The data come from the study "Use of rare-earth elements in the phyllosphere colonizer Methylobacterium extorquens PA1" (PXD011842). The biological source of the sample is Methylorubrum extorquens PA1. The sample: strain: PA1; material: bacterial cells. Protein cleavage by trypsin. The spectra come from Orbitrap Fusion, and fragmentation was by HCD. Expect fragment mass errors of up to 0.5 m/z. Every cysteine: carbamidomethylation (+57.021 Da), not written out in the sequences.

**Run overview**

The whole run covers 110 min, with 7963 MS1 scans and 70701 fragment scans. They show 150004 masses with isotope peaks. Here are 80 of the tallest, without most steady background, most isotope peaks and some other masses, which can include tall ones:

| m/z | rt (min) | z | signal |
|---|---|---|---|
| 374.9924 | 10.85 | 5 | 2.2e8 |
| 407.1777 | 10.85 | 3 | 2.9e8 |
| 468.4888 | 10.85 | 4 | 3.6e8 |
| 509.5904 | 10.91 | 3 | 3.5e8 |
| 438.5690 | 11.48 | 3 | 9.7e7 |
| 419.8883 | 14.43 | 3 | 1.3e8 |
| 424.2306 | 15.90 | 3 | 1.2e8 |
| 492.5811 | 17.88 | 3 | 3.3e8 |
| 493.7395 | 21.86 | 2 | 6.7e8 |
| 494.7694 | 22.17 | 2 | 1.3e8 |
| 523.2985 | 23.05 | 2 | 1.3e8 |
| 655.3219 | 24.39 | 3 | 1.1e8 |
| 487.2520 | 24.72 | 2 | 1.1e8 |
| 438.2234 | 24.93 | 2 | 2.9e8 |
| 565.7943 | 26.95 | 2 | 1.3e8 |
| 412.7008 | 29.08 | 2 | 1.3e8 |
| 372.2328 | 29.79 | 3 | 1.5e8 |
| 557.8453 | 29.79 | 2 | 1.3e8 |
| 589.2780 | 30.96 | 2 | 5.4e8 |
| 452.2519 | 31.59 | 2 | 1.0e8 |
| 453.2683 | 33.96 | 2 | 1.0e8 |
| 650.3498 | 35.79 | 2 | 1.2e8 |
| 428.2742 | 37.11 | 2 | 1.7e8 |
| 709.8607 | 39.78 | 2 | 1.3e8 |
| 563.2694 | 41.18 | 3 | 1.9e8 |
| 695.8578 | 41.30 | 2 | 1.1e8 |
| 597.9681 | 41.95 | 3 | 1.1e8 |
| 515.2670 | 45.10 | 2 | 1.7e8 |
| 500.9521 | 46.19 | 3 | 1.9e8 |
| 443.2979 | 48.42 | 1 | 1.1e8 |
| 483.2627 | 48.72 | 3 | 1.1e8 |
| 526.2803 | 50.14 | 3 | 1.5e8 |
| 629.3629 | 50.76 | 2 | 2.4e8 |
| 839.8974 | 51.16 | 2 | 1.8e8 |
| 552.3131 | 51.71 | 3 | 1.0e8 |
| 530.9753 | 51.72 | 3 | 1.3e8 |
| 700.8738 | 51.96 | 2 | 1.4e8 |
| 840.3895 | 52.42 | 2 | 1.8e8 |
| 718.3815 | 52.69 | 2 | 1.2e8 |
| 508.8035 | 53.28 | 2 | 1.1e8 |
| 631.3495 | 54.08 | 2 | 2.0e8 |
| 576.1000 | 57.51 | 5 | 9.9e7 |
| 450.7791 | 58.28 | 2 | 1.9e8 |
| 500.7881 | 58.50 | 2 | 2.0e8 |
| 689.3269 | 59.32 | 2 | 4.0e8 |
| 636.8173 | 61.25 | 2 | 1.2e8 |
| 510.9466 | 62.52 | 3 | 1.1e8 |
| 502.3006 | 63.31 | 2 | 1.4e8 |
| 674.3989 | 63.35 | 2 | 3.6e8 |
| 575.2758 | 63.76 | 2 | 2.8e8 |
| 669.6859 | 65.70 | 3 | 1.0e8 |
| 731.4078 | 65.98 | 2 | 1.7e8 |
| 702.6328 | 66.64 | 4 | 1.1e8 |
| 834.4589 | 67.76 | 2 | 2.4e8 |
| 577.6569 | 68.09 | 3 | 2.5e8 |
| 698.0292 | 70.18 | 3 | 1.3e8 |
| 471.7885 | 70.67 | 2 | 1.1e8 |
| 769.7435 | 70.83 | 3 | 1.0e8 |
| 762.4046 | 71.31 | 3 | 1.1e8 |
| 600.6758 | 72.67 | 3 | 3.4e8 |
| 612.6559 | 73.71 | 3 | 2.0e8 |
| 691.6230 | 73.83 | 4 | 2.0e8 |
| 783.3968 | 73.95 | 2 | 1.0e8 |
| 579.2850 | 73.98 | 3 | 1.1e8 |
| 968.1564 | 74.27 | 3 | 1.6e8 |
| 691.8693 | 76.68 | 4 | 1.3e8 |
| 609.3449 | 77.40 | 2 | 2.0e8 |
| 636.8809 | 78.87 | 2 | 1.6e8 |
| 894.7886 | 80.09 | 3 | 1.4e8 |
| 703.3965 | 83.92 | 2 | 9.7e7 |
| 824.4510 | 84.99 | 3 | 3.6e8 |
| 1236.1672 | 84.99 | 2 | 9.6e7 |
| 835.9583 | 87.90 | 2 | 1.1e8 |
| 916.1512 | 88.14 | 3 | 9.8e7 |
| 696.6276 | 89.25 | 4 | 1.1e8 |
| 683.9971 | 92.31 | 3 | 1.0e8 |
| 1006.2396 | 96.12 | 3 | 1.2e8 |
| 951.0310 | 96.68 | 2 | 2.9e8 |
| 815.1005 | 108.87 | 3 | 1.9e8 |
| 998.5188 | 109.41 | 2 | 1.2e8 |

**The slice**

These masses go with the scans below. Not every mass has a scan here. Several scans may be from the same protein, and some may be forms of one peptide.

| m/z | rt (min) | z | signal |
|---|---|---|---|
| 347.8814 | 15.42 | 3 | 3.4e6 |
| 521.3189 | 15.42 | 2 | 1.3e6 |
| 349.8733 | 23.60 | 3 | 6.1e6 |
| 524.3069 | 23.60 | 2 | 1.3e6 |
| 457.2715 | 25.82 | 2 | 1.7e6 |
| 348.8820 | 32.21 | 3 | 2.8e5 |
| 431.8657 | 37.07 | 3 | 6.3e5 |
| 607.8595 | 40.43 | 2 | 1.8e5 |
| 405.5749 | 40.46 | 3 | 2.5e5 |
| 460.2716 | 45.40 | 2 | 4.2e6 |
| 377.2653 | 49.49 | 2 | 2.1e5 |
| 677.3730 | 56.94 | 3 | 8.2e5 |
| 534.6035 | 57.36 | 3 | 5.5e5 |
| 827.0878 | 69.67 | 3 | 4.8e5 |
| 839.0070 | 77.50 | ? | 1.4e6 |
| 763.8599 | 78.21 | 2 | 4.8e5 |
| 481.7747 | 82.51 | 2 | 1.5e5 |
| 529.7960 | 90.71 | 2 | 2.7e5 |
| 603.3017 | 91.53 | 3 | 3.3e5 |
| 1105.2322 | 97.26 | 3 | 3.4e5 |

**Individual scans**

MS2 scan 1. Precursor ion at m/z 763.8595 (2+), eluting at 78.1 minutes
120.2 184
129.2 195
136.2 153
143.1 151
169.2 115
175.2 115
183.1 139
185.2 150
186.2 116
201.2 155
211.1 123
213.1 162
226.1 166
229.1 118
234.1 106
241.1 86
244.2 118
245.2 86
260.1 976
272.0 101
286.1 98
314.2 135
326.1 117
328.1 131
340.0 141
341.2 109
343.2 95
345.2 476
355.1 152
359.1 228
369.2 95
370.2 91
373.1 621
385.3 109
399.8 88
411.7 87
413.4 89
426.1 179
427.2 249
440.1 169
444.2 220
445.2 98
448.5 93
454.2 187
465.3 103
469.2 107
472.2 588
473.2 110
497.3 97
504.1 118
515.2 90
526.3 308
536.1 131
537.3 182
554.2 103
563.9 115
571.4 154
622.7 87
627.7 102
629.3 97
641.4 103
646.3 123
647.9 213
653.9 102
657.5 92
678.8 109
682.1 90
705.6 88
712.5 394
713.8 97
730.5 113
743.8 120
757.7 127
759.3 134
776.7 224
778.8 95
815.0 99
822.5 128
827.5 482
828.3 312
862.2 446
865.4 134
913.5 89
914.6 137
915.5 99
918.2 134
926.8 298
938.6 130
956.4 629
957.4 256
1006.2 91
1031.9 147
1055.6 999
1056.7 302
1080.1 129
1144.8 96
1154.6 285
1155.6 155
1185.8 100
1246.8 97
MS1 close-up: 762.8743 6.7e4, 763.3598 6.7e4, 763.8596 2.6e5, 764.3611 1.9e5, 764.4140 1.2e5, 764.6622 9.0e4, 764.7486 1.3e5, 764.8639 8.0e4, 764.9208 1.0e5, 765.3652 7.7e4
Assigned peaks: 175.2 y1 +R; 469.2 y3 +FF; 526.3 y4 +G; 641.4 y5 +D; 712.5 y6 +A; 827.5 y7 +D; 956.4 y8 +E; 1055.6 y9 +V; 1154.6 y10 +V; 260.1 b3 +SGD; 373.1 b4 +L; 472.2 b5 +V; 571.4 b6 +V; 454.2 b5-H2O; 345.2 a4; 444.2 a5; 120.2 imm. F; 473.2 b5 iso1; 828.3 y7 iso1; 957.4 y8 iso1; 1056.7 y9 iso1; 1155.6 y10 iso1
Candidate sequences:
* SGDLVVEDADGFFR - near certain, 99%

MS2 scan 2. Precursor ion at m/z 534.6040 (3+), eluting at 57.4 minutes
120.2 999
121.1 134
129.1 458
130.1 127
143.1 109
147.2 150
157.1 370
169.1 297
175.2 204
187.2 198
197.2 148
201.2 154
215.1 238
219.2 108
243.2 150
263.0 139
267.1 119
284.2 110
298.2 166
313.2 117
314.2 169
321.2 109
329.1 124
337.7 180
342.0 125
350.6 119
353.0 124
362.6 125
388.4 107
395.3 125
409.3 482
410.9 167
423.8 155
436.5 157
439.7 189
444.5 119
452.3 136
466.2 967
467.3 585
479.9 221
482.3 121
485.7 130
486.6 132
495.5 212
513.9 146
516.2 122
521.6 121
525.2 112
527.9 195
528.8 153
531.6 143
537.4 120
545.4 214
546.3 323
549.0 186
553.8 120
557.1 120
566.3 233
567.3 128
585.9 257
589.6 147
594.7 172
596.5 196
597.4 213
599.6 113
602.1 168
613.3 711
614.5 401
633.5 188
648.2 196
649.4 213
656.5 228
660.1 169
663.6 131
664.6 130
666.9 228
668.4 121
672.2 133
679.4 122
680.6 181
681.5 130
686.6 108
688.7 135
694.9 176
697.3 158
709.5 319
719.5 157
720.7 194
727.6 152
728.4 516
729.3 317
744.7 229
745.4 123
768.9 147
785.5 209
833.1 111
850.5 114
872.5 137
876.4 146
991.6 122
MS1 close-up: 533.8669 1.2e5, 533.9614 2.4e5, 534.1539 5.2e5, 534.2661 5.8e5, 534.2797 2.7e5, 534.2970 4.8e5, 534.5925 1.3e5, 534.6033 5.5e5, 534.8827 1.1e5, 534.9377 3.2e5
Assigned peaks: 175.2 y1 +R; 409.3 y3 +AY; 466.2 y4 +G; 613.3 y5 +F; 728.4 y6 +D; 680.6 y12++; 243.2 b2 +LE; 656.5 b6; 495.5 b9++ +AFD; 597.4 b11++ +FG; 157.1 y1-H2O; 321.2 y2-NH3; 482.3 b4-H2O; 120.2 imm. F; 729.3 y6 iso1
Candidate sequences:
* LEKEGVAFDFGAYR - near certain, 99%

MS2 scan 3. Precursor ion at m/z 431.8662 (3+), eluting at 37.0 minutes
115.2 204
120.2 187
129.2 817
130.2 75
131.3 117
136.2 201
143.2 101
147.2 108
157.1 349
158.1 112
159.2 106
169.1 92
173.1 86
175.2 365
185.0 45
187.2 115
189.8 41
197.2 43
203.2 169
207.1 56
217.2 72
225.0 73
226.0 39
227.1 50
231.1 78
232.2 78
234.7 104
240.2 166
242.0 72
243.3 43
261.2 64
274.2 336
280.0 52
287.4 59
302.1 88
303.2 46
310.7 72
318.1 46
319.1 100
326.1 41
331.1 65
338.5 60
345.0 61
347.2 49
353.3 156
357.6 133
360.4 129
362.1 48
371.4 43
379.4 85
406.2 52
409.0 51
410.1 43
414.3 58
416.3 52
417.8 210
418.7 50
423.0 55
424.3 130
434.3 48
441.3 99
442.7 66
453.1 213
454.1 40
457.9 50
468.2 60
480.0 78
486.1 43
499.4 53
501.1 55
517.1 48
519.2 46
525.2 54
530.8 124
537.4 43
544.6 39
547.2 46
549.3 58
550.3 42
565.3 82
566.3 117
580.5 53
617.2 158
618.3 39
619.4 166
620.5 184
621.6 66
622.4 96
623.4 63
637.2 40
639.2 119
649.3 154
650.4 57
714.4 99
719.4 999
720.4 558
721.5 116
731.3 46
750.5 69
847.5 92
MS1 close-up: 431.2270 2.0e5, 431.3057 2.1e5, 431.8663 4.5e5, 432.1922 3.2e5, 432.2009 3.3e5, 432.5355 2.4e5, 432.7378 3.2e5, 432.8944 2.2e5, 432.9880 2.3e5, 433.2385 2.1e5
Assigned peaks: no assignments
Candidate sequences: no peptide assigned

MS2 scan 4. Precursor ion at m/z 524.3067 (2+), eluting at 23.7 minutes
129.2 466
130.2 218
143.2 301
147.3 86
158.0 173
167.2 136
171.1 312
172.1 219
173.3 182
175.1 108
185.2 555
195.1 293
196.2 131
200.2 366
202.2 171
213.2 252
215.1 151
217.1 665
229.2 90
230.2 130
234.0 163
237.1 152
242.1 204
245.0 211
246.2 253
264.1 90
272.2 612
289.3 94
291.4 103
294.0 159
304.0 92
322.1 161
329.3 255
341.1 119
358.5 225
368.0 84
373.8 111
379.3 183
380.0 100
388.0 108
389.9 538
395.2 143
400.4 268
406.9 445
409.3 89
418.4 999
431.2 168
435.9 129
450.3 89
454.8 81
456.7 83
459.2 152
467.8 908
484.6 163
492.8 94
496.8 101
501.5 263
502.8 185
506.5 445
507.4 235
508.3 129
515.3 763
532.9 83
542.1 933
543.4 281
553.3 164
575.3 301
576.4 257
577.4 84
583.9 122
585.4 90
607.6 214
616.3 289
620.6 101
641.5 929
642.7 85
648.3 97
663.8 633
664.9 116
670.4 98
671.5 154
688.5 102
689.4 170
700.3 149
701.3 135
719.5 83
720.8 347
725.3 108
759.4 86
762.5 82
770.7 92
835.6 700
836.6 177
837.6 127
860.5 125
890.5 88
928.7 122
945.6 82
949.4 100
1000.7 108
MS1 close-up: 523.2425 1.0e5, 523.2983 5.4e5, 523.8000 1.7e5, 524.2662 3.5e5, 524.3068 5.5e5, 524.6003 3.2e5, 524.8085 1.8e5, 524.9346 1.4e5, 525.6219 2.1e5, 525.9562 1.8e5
Assigned peaks: 175.1 y1 +R; 329.3 y3 +PG; 542.1 y5 +NV; 641.5 y6 +V; 389.9 y7++ +H; 835.6 y8 +G; 418.4 y8++; 467.8 y9++ +V; 213.2 b2 +IV; 506.5 b5 +GHV; 620.6 b6 +N; 719.5 b7 +V; 195.1 b2-H2O; 185.2 a2; 379.3 a4; 515.3 p-H2O++; 836.6 y8 iso1
Candidate sequences:
* IVGHVNVPGR - near certain, 99%

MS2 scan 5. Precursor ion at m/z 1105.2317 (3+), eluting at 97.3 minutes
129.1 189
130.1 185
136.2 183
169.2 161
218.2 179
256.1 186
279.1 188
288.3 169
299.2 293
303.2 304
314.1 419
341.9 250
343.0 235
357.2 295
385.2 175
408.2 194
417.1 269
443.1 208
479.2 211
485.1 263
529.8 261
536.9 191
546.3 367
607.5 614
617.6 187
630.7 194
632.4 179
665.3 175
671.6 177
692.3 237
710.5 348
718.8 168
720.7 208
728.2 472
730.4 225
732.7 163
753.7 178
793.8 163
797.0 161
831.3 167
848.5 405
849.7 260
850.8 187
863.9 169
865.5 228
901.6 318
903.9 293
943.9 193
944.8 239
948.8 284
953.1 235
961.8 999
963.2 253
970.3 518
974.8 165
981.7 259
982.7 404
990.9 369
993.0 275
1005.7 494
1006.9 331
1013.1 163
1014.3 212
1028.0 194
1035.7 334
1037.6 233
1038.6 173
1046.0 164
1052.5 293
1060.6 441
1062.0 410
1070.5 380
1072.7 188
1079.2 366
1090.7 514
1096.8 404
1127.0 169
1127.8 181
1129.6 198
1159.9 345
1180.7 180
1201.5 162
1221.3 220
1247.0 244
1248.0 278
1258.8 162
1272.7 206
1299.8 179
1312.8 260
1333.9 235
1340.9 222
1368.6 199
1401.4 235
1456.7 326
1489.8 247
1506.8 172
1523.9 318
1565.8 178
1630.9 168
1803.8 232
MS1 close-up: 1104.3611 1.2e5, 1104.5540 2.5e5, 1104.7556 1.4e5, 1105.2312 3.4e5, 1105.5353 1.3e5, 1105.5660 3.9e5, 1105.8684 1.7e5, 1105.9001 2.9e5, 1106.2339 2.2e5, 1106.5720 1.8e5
Assigned peaks: 218.2 y2 +AK; 632.4 y6; 848.5 y8 +TD; 961.8 y9 +I; 1060.6 y10 +V; 1333.9 y12 +CL; 1489.8 y14 +GV; 385.2 b3 +TPW; 692.3 b6 +IGH; 1090.7 b10; 546.3 b10++; 1258.8 b12 +PA; 990.9 b19++; 1127.8 b21++ +CL; 730.4 y7-NH3; 1072.7 b10-H2O; 357.2 a3; 136.2 imm. Y; 849.7 y8 iso1
Candidate sequences:
* TPWIGHLAVDPATYSNTGVCLVITDSDVLAK - very likely, 90%

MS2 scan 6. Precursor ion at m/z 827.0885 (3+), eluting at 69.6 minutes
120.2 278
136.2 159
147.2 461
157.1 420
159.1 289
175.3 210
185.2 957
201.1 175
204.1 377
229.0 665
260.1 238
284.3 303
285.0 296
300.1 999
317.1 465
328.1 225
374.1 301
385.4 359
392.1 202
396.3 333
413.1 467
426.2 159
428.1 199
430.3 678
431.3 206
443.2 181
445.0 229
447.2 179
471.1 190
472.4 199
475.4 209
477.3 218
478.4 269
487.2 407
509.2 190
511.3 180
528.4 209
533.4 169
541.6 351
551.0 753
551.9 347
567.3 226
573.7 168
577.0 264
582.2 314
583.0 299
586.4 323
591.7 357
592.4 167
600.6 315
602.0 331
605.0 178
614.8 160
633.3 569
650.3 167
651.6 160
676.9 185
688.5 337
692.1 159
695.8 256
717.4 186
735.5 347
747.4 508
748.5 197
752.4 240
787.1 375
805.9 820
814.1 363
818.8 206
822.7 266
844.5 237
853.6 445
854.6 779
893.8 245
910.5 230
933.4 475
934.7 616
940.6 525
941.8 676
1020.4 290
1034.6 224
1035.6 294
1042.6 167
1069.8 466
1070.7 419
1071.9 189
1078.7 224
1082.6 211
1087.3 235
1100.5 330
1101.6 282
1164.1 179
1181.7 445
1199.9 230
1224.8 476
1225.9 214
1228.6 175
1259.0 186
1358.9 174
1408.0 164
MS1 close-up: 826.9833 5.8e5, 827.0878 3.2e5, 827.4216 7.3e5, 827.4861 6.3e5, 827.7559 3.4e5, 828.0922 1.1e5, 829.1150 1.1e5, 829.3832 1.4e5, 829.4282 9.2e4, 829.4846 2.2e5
Assigned peaks: 147.2 y1 +K; 374.1 y4 +AGV; 475.4 y5 +T; 633.3 y7 +GT; 747.4 y8 +N; 933.4 y9 +W; 1034.6 y10 +T; 1181.7 y11 +F; 651.6 y18+++; 229.0 b2 +LD; 300.1 b3 +A; 413.1 b4 +I; 1100.5 b10; 551.0 b10++; 600.6 b11++ +V; 650.3 b12++ +V; 201.1 a2; 120.2 imm. F; 159.1 imm. W; 748.5 y8 iso1; 1101.6 b10 iso1
Candidate sequences:
* LDAIDTKNNDVVFTWNGTTAGVK - near certain, 99%

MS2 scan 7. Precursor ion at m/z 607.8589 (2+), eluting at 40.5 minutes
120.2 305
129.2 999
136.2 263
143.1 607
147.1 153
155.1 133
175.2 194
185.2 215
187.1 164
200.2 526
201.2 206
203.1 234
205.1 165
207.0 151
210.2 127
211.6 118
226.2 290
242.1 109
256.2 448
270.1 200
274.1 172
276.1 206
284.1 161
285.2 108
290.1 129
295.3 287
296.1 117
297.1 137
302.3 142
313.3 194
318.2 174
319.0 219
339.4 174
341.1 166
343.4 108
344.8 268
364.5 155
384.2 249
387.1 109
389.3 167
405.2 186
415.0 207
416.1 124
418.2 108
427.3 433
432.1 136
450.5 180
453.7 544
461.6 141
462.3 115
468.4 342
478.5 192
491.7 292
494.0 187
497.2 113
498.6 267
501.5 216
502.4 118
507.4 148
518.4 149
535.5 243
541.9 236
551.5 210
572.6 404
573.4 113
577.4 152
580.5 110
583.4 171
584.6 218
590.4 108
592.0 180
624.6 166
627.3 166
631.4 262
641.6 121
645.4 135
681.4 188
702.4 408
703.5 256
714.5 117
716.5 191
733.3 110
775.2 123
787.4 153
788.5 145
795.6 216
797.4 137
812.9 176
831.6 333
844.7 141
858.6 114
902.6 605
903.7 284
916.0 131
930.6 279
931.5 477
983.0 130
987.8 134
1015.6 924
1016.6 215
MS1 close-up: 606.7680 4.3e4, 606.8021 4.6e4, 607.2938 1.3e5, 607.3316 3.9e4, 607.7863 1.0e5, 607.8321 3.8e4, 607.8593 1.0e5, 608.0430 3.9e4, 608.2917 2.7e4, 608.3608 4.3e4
Assigned peaks: 175.2 y1 +R; 276.1 y2 +T; 389.3 y3 +L; 518.4 y4 +E; 631.4 y5 +I; 702.4 y6 +A; 831.6 y7 +E; 902.6 y8 +A; 1015.6 y9 +L; 572.6 y10++ +K; 200.2 b2 +AK; 313.3 b3 +L; 295.3 b3-H2O; 903.7 y8 iso1; 1016.6 y9 iso1
Candidate sequences:
* AKLAEAIELTR - near certain, 99%

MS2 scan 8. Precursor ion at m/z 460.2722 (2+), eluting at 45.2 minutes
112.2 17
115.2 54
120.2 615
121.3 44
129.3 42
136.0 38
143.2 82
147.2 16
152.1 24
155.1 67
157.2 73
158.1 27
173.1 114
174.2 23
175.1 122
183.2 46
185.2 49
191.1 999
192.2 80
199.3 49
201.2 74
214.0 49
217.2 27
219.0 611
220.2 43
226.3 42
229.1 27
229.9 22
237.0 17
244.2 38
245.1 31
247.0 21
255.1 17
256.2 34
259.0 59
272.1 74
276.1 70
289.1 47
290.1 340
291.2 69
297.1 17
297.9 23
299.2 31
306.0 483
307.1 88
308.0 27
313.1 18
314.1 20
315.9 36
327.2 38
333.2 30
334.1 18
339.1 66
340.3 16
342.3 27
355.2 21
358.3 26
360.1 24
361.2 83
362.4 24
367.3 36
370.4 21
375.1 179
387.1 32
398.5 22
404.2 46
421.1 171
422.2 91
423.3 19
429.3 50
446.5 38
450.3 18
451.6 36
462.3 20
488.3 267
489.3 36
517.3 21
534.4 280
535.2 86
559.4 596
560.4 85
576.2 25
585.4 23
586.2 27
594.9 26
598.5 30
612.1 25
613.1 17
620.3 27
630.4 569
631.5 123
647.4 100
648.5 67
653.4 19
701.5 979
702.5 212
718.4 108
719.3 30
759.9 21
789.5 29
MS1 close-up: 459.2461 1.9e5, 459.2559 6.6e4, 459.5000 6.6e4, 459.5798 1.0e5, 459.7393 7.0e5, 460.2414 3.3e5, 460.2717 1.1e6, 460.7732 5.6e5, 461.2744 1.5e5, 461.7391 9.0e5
Assigned peaks: 175.1 y1 +R; 276.1 y2 +T; 375.1 y3 +V; 488.3 y4 +L; 559.4 y5 +A; 630.4 y6 +A; 701.5 y7 +A; 219.0 b2 +AF; 290.1 b3 +A; 361.2 b4 +A; 157.2 y1-H2O; 201.2 b2-H2O; 272.1 b3-H2O; 191.1 a2; 120.2 imm. F; 362.4 b4 iso1; 489.3 y4 iso1; 560.4 y5 iso1; 631.5 y6 iso1; 702.5 y7 iso1
Candidate sequences:
* AFAAALVTR - near certain, 99%

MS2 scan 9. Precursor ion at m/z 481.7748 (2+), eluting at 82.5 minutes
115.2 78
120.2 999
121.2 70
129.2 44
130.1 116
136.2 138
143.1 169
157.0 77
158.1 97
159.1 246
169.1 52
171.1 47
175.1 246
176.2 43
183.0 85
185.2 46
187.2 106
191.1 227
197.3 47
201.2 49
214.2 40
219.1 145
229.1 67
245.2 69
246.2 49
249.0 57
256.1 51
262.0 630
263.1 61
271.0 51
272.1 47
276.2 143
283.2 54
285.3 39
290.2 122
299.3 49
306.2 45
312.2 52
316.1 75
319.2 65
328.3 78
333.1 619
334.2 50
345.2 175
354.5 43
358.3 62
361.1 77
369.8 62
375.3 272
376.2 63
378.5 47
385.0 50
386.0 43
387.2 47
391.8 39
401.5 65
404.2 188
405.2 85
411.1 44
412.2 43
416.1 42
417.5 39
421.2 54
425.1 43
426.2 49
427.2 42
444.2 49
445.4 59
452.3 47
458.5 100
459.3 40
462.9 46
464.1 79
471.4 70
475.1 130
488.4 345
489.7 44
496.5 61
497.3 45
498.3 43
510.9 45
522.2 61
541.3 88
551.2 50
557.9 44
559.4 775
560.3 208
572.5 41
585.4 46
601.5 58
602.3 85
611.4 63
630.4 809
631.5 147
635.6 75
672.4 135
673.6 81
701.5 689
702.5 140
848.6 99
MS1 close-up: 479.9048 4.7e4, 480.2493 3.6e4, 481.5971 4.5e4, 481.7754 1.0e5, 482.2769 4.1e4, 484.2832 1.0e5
Compared with scan 8, this peptide measures about 43.01 Da heavier. Recurring here: that scan's y1, y2, y3, y4, y5, y6 and y7. Moved by the same mass: that scan's b2 to 262.0, b3 to 333.1, b4 to 404.2.
Assigned peaks: 175.1 y1 +R; 276.2 y2 +T; 375.3 y3 +V; 488.4 y4 +L; 559.4 y5 +A; 630.4 y6 +A; 701.5 y7 +A; 848.6 y8 +F; 262.0 b2 +[Carbamyl]-AF; 333.1 b3 +A; 404.2 b4 +A; 475.1 b5 +A; 158.1 y1-NH3; 358.3 y3-NH3; 541.3 y5-H2O; 120.2 imm. F; 560.3 y5 iso1; 631.5 y6 iso1; 702.5 y7 iso1
Candidate sequences:
* [Carbamyl]-AFAAALVTR - very likely, 85%

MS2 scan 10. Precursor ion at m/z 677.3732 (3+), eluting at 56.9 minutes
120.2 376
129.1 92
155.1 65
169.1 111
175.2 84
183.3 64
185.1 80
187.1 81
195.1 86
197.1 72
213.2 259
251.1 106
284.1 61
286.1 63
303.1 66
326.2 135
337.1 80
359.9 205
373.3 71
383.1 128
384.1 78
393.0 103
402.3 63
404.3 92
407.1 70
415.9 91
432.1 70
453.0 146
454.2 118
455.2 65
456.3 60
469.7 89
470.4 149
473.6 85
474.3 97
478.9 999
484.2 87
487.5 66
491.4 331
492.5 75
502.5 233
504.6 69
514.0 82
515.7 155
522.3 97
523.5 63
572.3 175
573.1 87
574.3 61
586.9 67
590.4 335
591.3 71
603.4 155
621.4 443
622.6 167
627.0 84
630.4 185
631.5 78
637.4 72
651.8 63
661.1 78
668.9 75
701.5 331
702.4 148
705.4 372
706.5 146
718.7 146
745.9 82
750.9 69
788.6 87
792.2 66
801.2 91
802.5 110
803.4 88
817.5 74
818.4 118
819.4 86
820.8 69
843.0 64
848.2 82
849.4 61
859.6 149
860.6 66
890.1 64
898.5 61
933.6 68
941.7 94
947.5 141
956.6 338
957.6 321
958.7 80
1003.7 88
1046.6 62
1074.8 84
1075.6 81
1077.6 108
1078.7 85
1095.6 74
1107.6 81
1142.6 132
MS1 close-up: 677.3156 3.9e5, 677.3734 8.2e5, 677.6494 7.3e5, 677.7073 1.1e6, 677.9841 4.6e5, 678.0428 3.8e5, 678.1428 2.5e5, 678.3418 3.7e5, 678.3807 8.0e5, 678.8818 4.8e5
Assigned peaks: 175.2 y1 +R; 630.4 y5; 701.5 y6 +A; 802.5 y7 +T; 859.6 y8 +G; 956.6 y9 +P; 478.9 y9++; 705.4 y14++; 522.3 b5; 621.4 b6 +V; 359.9 b7++ +P; 817.5 b8 +V; 1003.7 b10 +EG; 502.5 b10++; 1074.8 b11 +A; 631.5 y5 iso1; 702.4 y6 iso1; 860.6 y8 iso1
Candidate sequences:
* IHAVTVPVEGAPGTADVLQR - near certain, 99%

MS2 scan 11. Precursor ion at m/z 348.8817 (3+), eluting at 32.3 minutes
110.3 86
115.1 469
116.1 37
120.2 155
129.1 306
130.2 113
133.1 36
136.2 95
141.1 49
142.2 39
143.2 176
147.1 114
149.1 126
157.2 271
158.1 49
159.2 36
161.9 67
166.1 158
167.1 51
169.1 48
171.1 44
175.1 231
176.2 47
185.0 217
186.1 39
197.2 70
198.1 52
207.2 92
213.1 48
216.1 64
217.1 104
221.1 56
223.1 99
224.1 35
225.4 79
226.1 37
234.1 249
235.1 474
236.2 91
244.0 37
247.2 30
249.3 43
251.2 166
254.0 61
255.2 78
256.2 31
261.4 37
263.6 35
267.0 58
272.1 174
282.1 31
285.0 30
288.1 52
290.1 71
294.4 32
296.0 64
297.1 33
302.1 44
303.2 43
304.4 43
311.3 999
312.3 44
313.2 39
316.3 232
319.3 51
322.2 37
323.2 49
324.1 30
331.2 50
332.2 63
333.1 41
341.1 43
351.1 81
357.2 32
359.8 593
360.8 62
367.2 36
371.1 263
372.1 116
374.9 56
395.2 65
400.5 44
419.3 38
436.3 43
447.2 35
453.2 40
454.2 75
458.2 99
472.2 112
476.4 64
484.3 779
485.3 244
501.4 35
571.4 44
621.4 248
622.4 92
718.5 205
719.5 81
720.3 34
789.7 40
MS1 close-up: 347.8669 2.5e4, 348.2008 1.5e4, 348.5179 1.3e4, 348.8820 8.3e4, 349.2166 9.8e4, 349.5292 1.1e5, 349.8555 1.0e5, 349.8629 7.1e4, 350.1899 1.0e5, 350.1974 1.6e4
Assigned peaks: 175.1 y1 +R; 272.1 y2 +P; 371.1 y3 +V; 484.3 y4 +L; 621.4 y5 +H; 311.3 y5++; 718.5 y6 +P; 359.8 y6++; 143.2 b2 +AA; 115.1 a2; 485.3 y4 iso1; 622.4 y5 iso1; 719.5 y6 iso1
Candidate sequences:
* AALAPHLVPR - near certain, 99%

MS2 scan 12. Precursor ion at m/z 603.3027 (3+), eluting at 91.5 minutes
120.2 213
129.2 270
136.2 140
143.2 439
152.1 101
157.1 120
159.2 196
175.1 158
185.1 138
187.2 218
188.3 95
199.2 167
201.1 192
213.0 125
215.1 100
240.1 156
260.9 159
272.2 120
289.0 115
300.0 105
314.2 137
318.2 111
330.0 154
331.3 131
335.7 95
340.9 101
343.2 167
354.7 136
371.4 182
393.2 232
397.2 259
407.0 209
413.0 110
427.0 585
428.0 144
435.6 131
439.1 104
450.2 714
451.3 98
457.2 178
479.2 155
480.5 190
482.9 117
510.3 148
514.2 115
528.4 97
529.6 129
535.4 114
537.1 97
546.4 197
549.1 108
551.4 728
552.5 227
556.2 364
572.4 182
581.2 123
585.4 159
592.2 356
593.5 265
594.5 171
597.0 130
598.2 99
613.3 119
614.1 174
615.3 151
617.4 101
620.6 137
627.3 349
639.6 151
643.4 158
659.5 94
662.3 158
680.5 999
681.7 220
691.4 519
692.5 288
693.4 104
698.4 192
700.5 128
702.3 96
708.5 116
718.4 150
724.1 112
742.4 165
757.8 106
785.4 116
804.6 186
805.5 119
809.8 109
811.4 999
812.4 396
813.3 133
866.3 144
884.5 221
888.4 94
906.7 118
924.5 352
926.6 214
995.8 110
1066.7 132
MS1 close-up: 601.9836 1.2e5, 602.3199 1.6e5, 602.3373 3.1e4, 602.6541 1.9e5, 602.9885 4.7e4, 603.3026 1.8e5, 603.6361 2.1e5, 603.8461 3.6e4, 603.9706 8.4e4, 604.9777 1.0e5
Assigned peaks: 175.1 y1 +R; 393.2 y3 +AF; 450.2 y4 +G; 551.4 y5 +T; 811.4 y7 +ME; 924.5 y8 +L; 187.2 b2 +VS; 514.2 b5 +PTE; 613.3 b6 +V; 742.4 b7 +E; 884.5 b9 +AA; 708.5 b14++; 157.1 y1-H2O; 159.2 a2; 120.2 imm. F; 451.3 y4 iso1; 552.5 y5 iso1; 812.4 y7 iso1
Candidate sequences:
* VSPTEVEAALMETGAFR - near certain, 99%

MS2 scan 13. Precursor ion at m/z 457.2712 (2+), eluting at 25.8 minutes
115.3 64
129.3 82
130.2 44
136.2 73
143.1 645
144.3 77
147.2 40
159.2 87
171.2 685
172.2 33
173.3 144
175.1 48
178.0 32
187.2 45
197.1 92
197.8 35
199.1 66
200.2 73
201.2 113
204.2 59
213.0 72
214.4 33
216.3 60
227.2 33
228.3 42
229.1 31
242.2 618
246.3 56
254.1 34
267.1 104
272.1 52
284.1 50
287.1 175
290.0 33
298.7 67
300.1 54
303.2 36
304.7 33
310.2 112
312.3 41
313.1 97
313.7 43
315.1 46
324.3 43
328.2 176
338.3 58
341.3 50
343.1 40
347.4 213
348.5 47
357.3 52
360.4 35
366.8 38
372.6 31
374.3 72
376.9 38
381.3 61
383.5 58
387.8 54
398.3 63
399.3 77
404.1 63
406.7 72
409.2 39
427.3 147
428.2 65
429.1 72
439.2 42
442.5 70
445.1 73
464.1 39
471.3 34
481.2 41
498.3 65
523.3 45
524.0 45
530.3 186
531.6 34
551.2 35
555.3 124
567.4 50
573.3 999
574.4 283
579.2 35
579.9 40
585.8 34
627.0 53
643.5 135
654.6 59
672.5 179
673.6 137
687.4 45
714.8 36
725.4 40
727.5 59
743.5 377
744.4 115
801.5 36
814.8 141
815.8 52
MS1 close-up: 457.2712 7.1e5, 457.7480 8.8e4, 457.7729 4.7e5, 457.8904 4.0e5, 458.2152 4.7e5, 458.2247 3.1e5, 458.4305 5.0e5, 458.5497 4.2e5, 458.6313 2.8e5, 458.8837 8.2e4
Assigned peaks: 147.2 y1 +K; 246.3 y2 +V; 347.4 y3 +T; 573.3 y5 +PE; 287.1 y5++; 672.5 y6 +V; 743.5 y7 +A; 171.2 b2 +VA; 242.2 b3 +A; 341.3 b4 +V; 567.4 b6 +PE; 555.3 y5-H2O; 725.4 y7-H2O; 143.1 a2; 574.4 y5 iso1; 744.4 y7 iso1
Candidate sequences:
* VAAVPETVK - near certain, 99%

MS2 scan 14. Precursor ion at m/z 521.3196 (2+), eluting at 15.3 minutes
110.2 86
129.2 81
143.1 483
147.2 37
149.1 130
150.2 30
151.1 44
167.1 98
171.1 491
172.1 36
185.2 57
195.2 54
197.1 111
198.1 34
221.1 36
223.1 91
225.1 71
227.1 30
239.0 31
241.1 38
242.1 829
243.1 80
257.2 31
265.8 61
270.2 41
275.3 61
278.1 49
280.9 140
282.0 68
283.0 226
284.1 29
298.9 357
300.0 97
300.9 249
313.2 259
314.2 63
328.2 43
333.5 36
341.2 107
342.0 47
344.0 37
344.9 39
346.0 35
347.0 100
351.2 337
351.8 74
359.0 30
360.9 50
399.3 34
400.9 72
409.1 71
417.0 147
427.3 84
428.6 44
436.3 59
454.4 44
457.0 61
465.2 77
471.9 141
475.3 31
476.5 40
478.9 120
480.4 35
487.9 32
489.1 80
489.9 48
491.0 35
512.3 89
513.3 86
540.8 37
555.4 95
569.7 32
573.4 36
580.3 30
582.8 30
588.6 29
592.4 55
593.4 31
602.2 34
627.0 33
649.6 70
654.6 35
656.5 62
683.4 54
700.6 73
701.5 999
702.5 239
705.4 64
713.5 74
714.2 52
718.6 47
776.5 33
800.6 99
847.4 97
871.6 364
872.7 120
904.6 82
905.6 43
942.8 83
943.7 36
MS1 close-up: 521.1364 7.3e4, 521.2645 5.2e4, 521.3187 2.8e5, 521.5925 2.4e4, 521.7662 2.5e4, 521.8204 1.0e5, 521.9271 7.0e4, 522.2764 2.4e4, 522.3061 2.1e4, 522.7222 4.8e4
Compared with scan 13, the neutral mass is about 128.10 Da heavier. Shared peaks include scan 13's b2, b3, b4 and y1. Shifted by that mass, divided by the ion's charge: that scan's y3 to 475.3 (y4 here), y5 to 701.5 (y6 here), y5++ to 351.2 (y6++ here), y6 to 800.6 (y7 here), y7 to 871.6 (y8 here).
Assigned peaks: 147.2 y1 +K; 275.3 y2 +K; 475.3 y4 +TV; 701.5 y6 +PE; 351.2 y6++; 800.6 y7 +V; 871.6 y8 +A; 471.9 y9++ +A; 171.1 b2 +VA; 242.1 b3 +A; 341.2 b4 +V; 129.2 y1-H2O; 683.4 y6-H2O; 143.1 a2; 313.2 a4; 512.3 p-H2O++; 702.5 y6 iso1; 872.7 y8 iso1
Candidate sequences:
* VAAVPETVKK - near certain, 99%

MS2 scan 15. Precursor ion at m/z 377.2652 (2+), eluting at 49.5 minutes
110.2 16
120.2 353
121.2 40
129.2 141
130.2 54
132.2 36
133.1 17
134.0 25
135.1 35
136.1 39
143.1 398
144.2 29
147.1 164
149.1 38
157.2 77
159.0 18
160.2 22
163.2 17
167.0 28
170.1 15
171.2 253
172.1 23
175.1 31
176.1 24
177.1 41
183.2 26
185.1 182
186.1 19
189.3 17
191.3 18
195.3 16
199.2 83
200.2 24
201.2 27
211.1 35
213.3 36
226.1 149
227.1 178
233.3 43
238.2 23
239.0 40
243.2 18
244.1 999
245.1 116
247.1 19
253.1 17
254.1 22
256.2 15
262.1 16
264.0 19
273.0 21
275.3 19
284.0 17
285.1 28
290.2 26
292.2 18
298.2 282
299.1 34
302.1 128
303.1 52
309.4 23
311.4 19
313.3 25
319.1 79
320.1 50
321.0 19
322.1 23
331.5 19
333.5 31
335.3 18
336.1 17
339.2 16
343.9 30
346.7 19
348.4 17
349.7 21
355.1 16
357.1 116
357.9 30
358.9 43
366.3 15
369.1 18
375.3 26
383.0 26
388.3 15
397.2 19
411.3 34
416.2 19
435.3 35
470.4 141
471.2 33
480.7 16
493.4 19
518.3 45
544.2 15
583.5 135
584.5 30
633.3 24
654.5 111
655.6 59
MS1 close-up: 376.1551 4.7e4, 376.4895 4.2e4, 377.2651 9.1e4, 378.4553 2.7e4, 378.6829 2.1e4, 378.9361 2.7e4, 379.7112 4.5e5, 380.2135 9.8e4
Assigned peaks: 147.1 y1 +K; 244.1 y2 +P; 470.4 y4 +LL; 583.5 y5 +I; 654.5 y6 +A; 171.2 b2 +VA; 129.2 y1-H2O; 226.1 y2-H2O; 143.1 a2; 471.2 y4 iso1; 584.5 y5 iso1; 655.6 y6 iso1
Candidate sequences:
* VAILLPK - near certain, 99%

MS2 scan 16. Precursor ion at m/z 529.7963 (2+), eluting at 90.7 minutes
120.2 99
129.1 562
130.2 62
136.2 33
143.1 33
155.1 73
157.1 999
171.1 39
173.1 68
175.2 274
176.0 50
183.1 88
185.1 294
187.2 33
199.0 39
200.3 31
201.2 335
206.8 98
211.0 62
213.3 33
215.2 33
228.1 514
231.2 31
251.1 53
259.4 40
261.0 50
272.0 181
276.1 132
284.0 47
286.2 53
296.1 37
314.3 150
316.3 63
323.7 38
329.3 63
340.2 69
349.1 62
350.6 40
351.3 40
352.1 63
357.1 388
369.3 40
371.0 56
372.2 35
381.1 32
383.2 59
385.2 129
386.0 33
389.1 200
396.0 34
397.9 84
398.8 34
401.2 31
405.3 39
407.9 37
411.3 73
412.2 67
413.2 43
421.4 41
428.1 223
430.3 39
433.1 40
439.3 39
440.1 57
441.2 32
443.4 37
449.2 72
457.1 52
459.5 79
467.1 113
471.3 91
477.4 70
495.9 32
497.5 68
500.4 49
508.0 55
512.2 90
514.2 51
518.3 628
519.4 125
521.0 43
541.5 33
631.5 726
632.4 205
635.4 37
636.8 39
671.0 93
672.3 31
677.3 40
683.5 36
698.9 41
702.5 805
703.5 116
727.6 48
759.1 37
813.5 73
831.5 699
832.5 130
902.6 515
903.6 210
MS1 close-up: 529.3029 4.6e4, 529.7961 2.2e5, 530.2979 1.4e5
Against scan 7, this peptide measures about 156.13 Da lighter. Recurring here: scan 7's y1, y2, y4, y5, y6, y7 and y8. Moved by the same mass: that scan's b3 to 157.1 (b1 here).
Assigned peaks: 175.2 y1 +R; 276.1 y2 +T; 518.3 y4 +EL; 631.5 y5 +I; 702.5 y6 +A; 831.5 y7 +E; 902.6 y8 +A; 157.1 b1 +[Carbamyl]-L; 228.1 b2 +A; 357.1 b3 +E; 428.1 b4 +A; 129.1 a1; 519.4 y4 iso1; 632.4 y5 iso1; 703.5 y6 iso1; 832.5 y7 iso1; 903.6 y8 iso1
Candidate sequences:
* [Carbamyl]-LAEAIELTR - very likely, 90%

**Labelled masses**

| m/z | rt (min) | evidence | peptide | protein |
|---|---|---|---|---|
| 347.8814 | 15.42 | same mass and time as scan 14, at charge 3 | VAAVPETVKK | NAD(P) transhydrogenase subunit alpha part 1 (A0AAX3WBF7) |
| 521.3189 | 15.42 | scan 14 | VAAVPETVKK | NAD(P) transhydrogenase subunit alpha part 1 (A0AAX3WBF7) |
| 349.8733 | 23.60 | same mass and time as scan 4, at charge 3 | IVGHVNVPGR | NAD(P) transhydrogenase subunit alpha part 1 (A0AAX3WBF7) |
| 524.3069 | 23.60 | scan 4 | IVGHVNVPGR | NAD(P) transhydrogenase subunit alpha part 1 (A0AAX3WBF7) |
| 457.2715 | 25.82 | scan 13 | VAAVPETVK | NAD(P) transhydrogenase subunit alpha part 1 (A0AAX3WBF7) |
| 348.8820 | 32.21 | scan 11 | AALAPHLVPR | a variant or close relative of AMP-binding protein (A0AAX3WAI3) |
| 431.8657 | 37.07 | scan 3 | no label | - |
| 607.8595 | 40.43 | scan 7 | AKLAEAIELTR | serC |
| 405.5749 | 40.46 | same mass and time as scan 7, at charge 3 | AKLAEAIELTR | serC |
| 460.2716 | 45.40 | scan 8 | AFAAALVTR | serC |
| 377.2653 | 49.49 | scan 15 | VAILLPK | AMP-binding protein (A0AAX3WAI3) |
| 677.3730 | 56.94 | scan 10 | IHAVTVPVEGAPGTADVLQR | AMP-binding protein (A0AAX3WAI3) |
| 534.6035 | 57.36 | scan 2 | LEKEGVAFDFGAYR | serC |
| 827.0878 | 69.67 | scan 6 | LDAIDTKNNDVVFTWNGTTAGVK | serC |
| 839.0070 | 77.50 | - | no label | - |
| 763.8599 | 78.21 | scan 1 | SGDLVVEDADGFFR | AMP-binding protein (A0AAX3WAI3) |
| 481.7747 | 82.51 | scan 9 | [Carbamyl]-AFAAALVTR | serC |
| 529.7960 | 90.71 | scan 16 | [Carbamyl]-LAEAIELTR | serC |
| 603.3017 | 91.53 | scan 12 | VSPTEVEAALMETGAFR | AMP-binding protein (A0AAX3WAI3) |
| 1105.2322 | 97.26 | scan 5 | TPWIGHLAVDPATYSNTGVCLVITDSDVLAK | serC |

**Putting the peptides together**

- Scans 1, 10, 11, 12 and 15: 5 peptides of AMP-binding protein (KEC54_18830, A0AAX3WAI3, Methylorubrum extorquens) or of its close relatives.
- Scans 2, 5, 6, 7, 8, 9 and 16: 6 peptides of phosphoserine transaminase (serC, A0A1P8QX17, Methylorubrum extorquens). These scans cover residues 47-57, 129-151, 290-320 and 327-349 of its 391 residues.
- Scans 4, 13 and 14: 3 peptides of NAD(P) transhydrogenase subunit alpha part 1 (KEC54_15500, A0AAX3WBF7, Methylorubrum extorquens). These scans cover residues 16-25 and 313-322 of its 379 residues.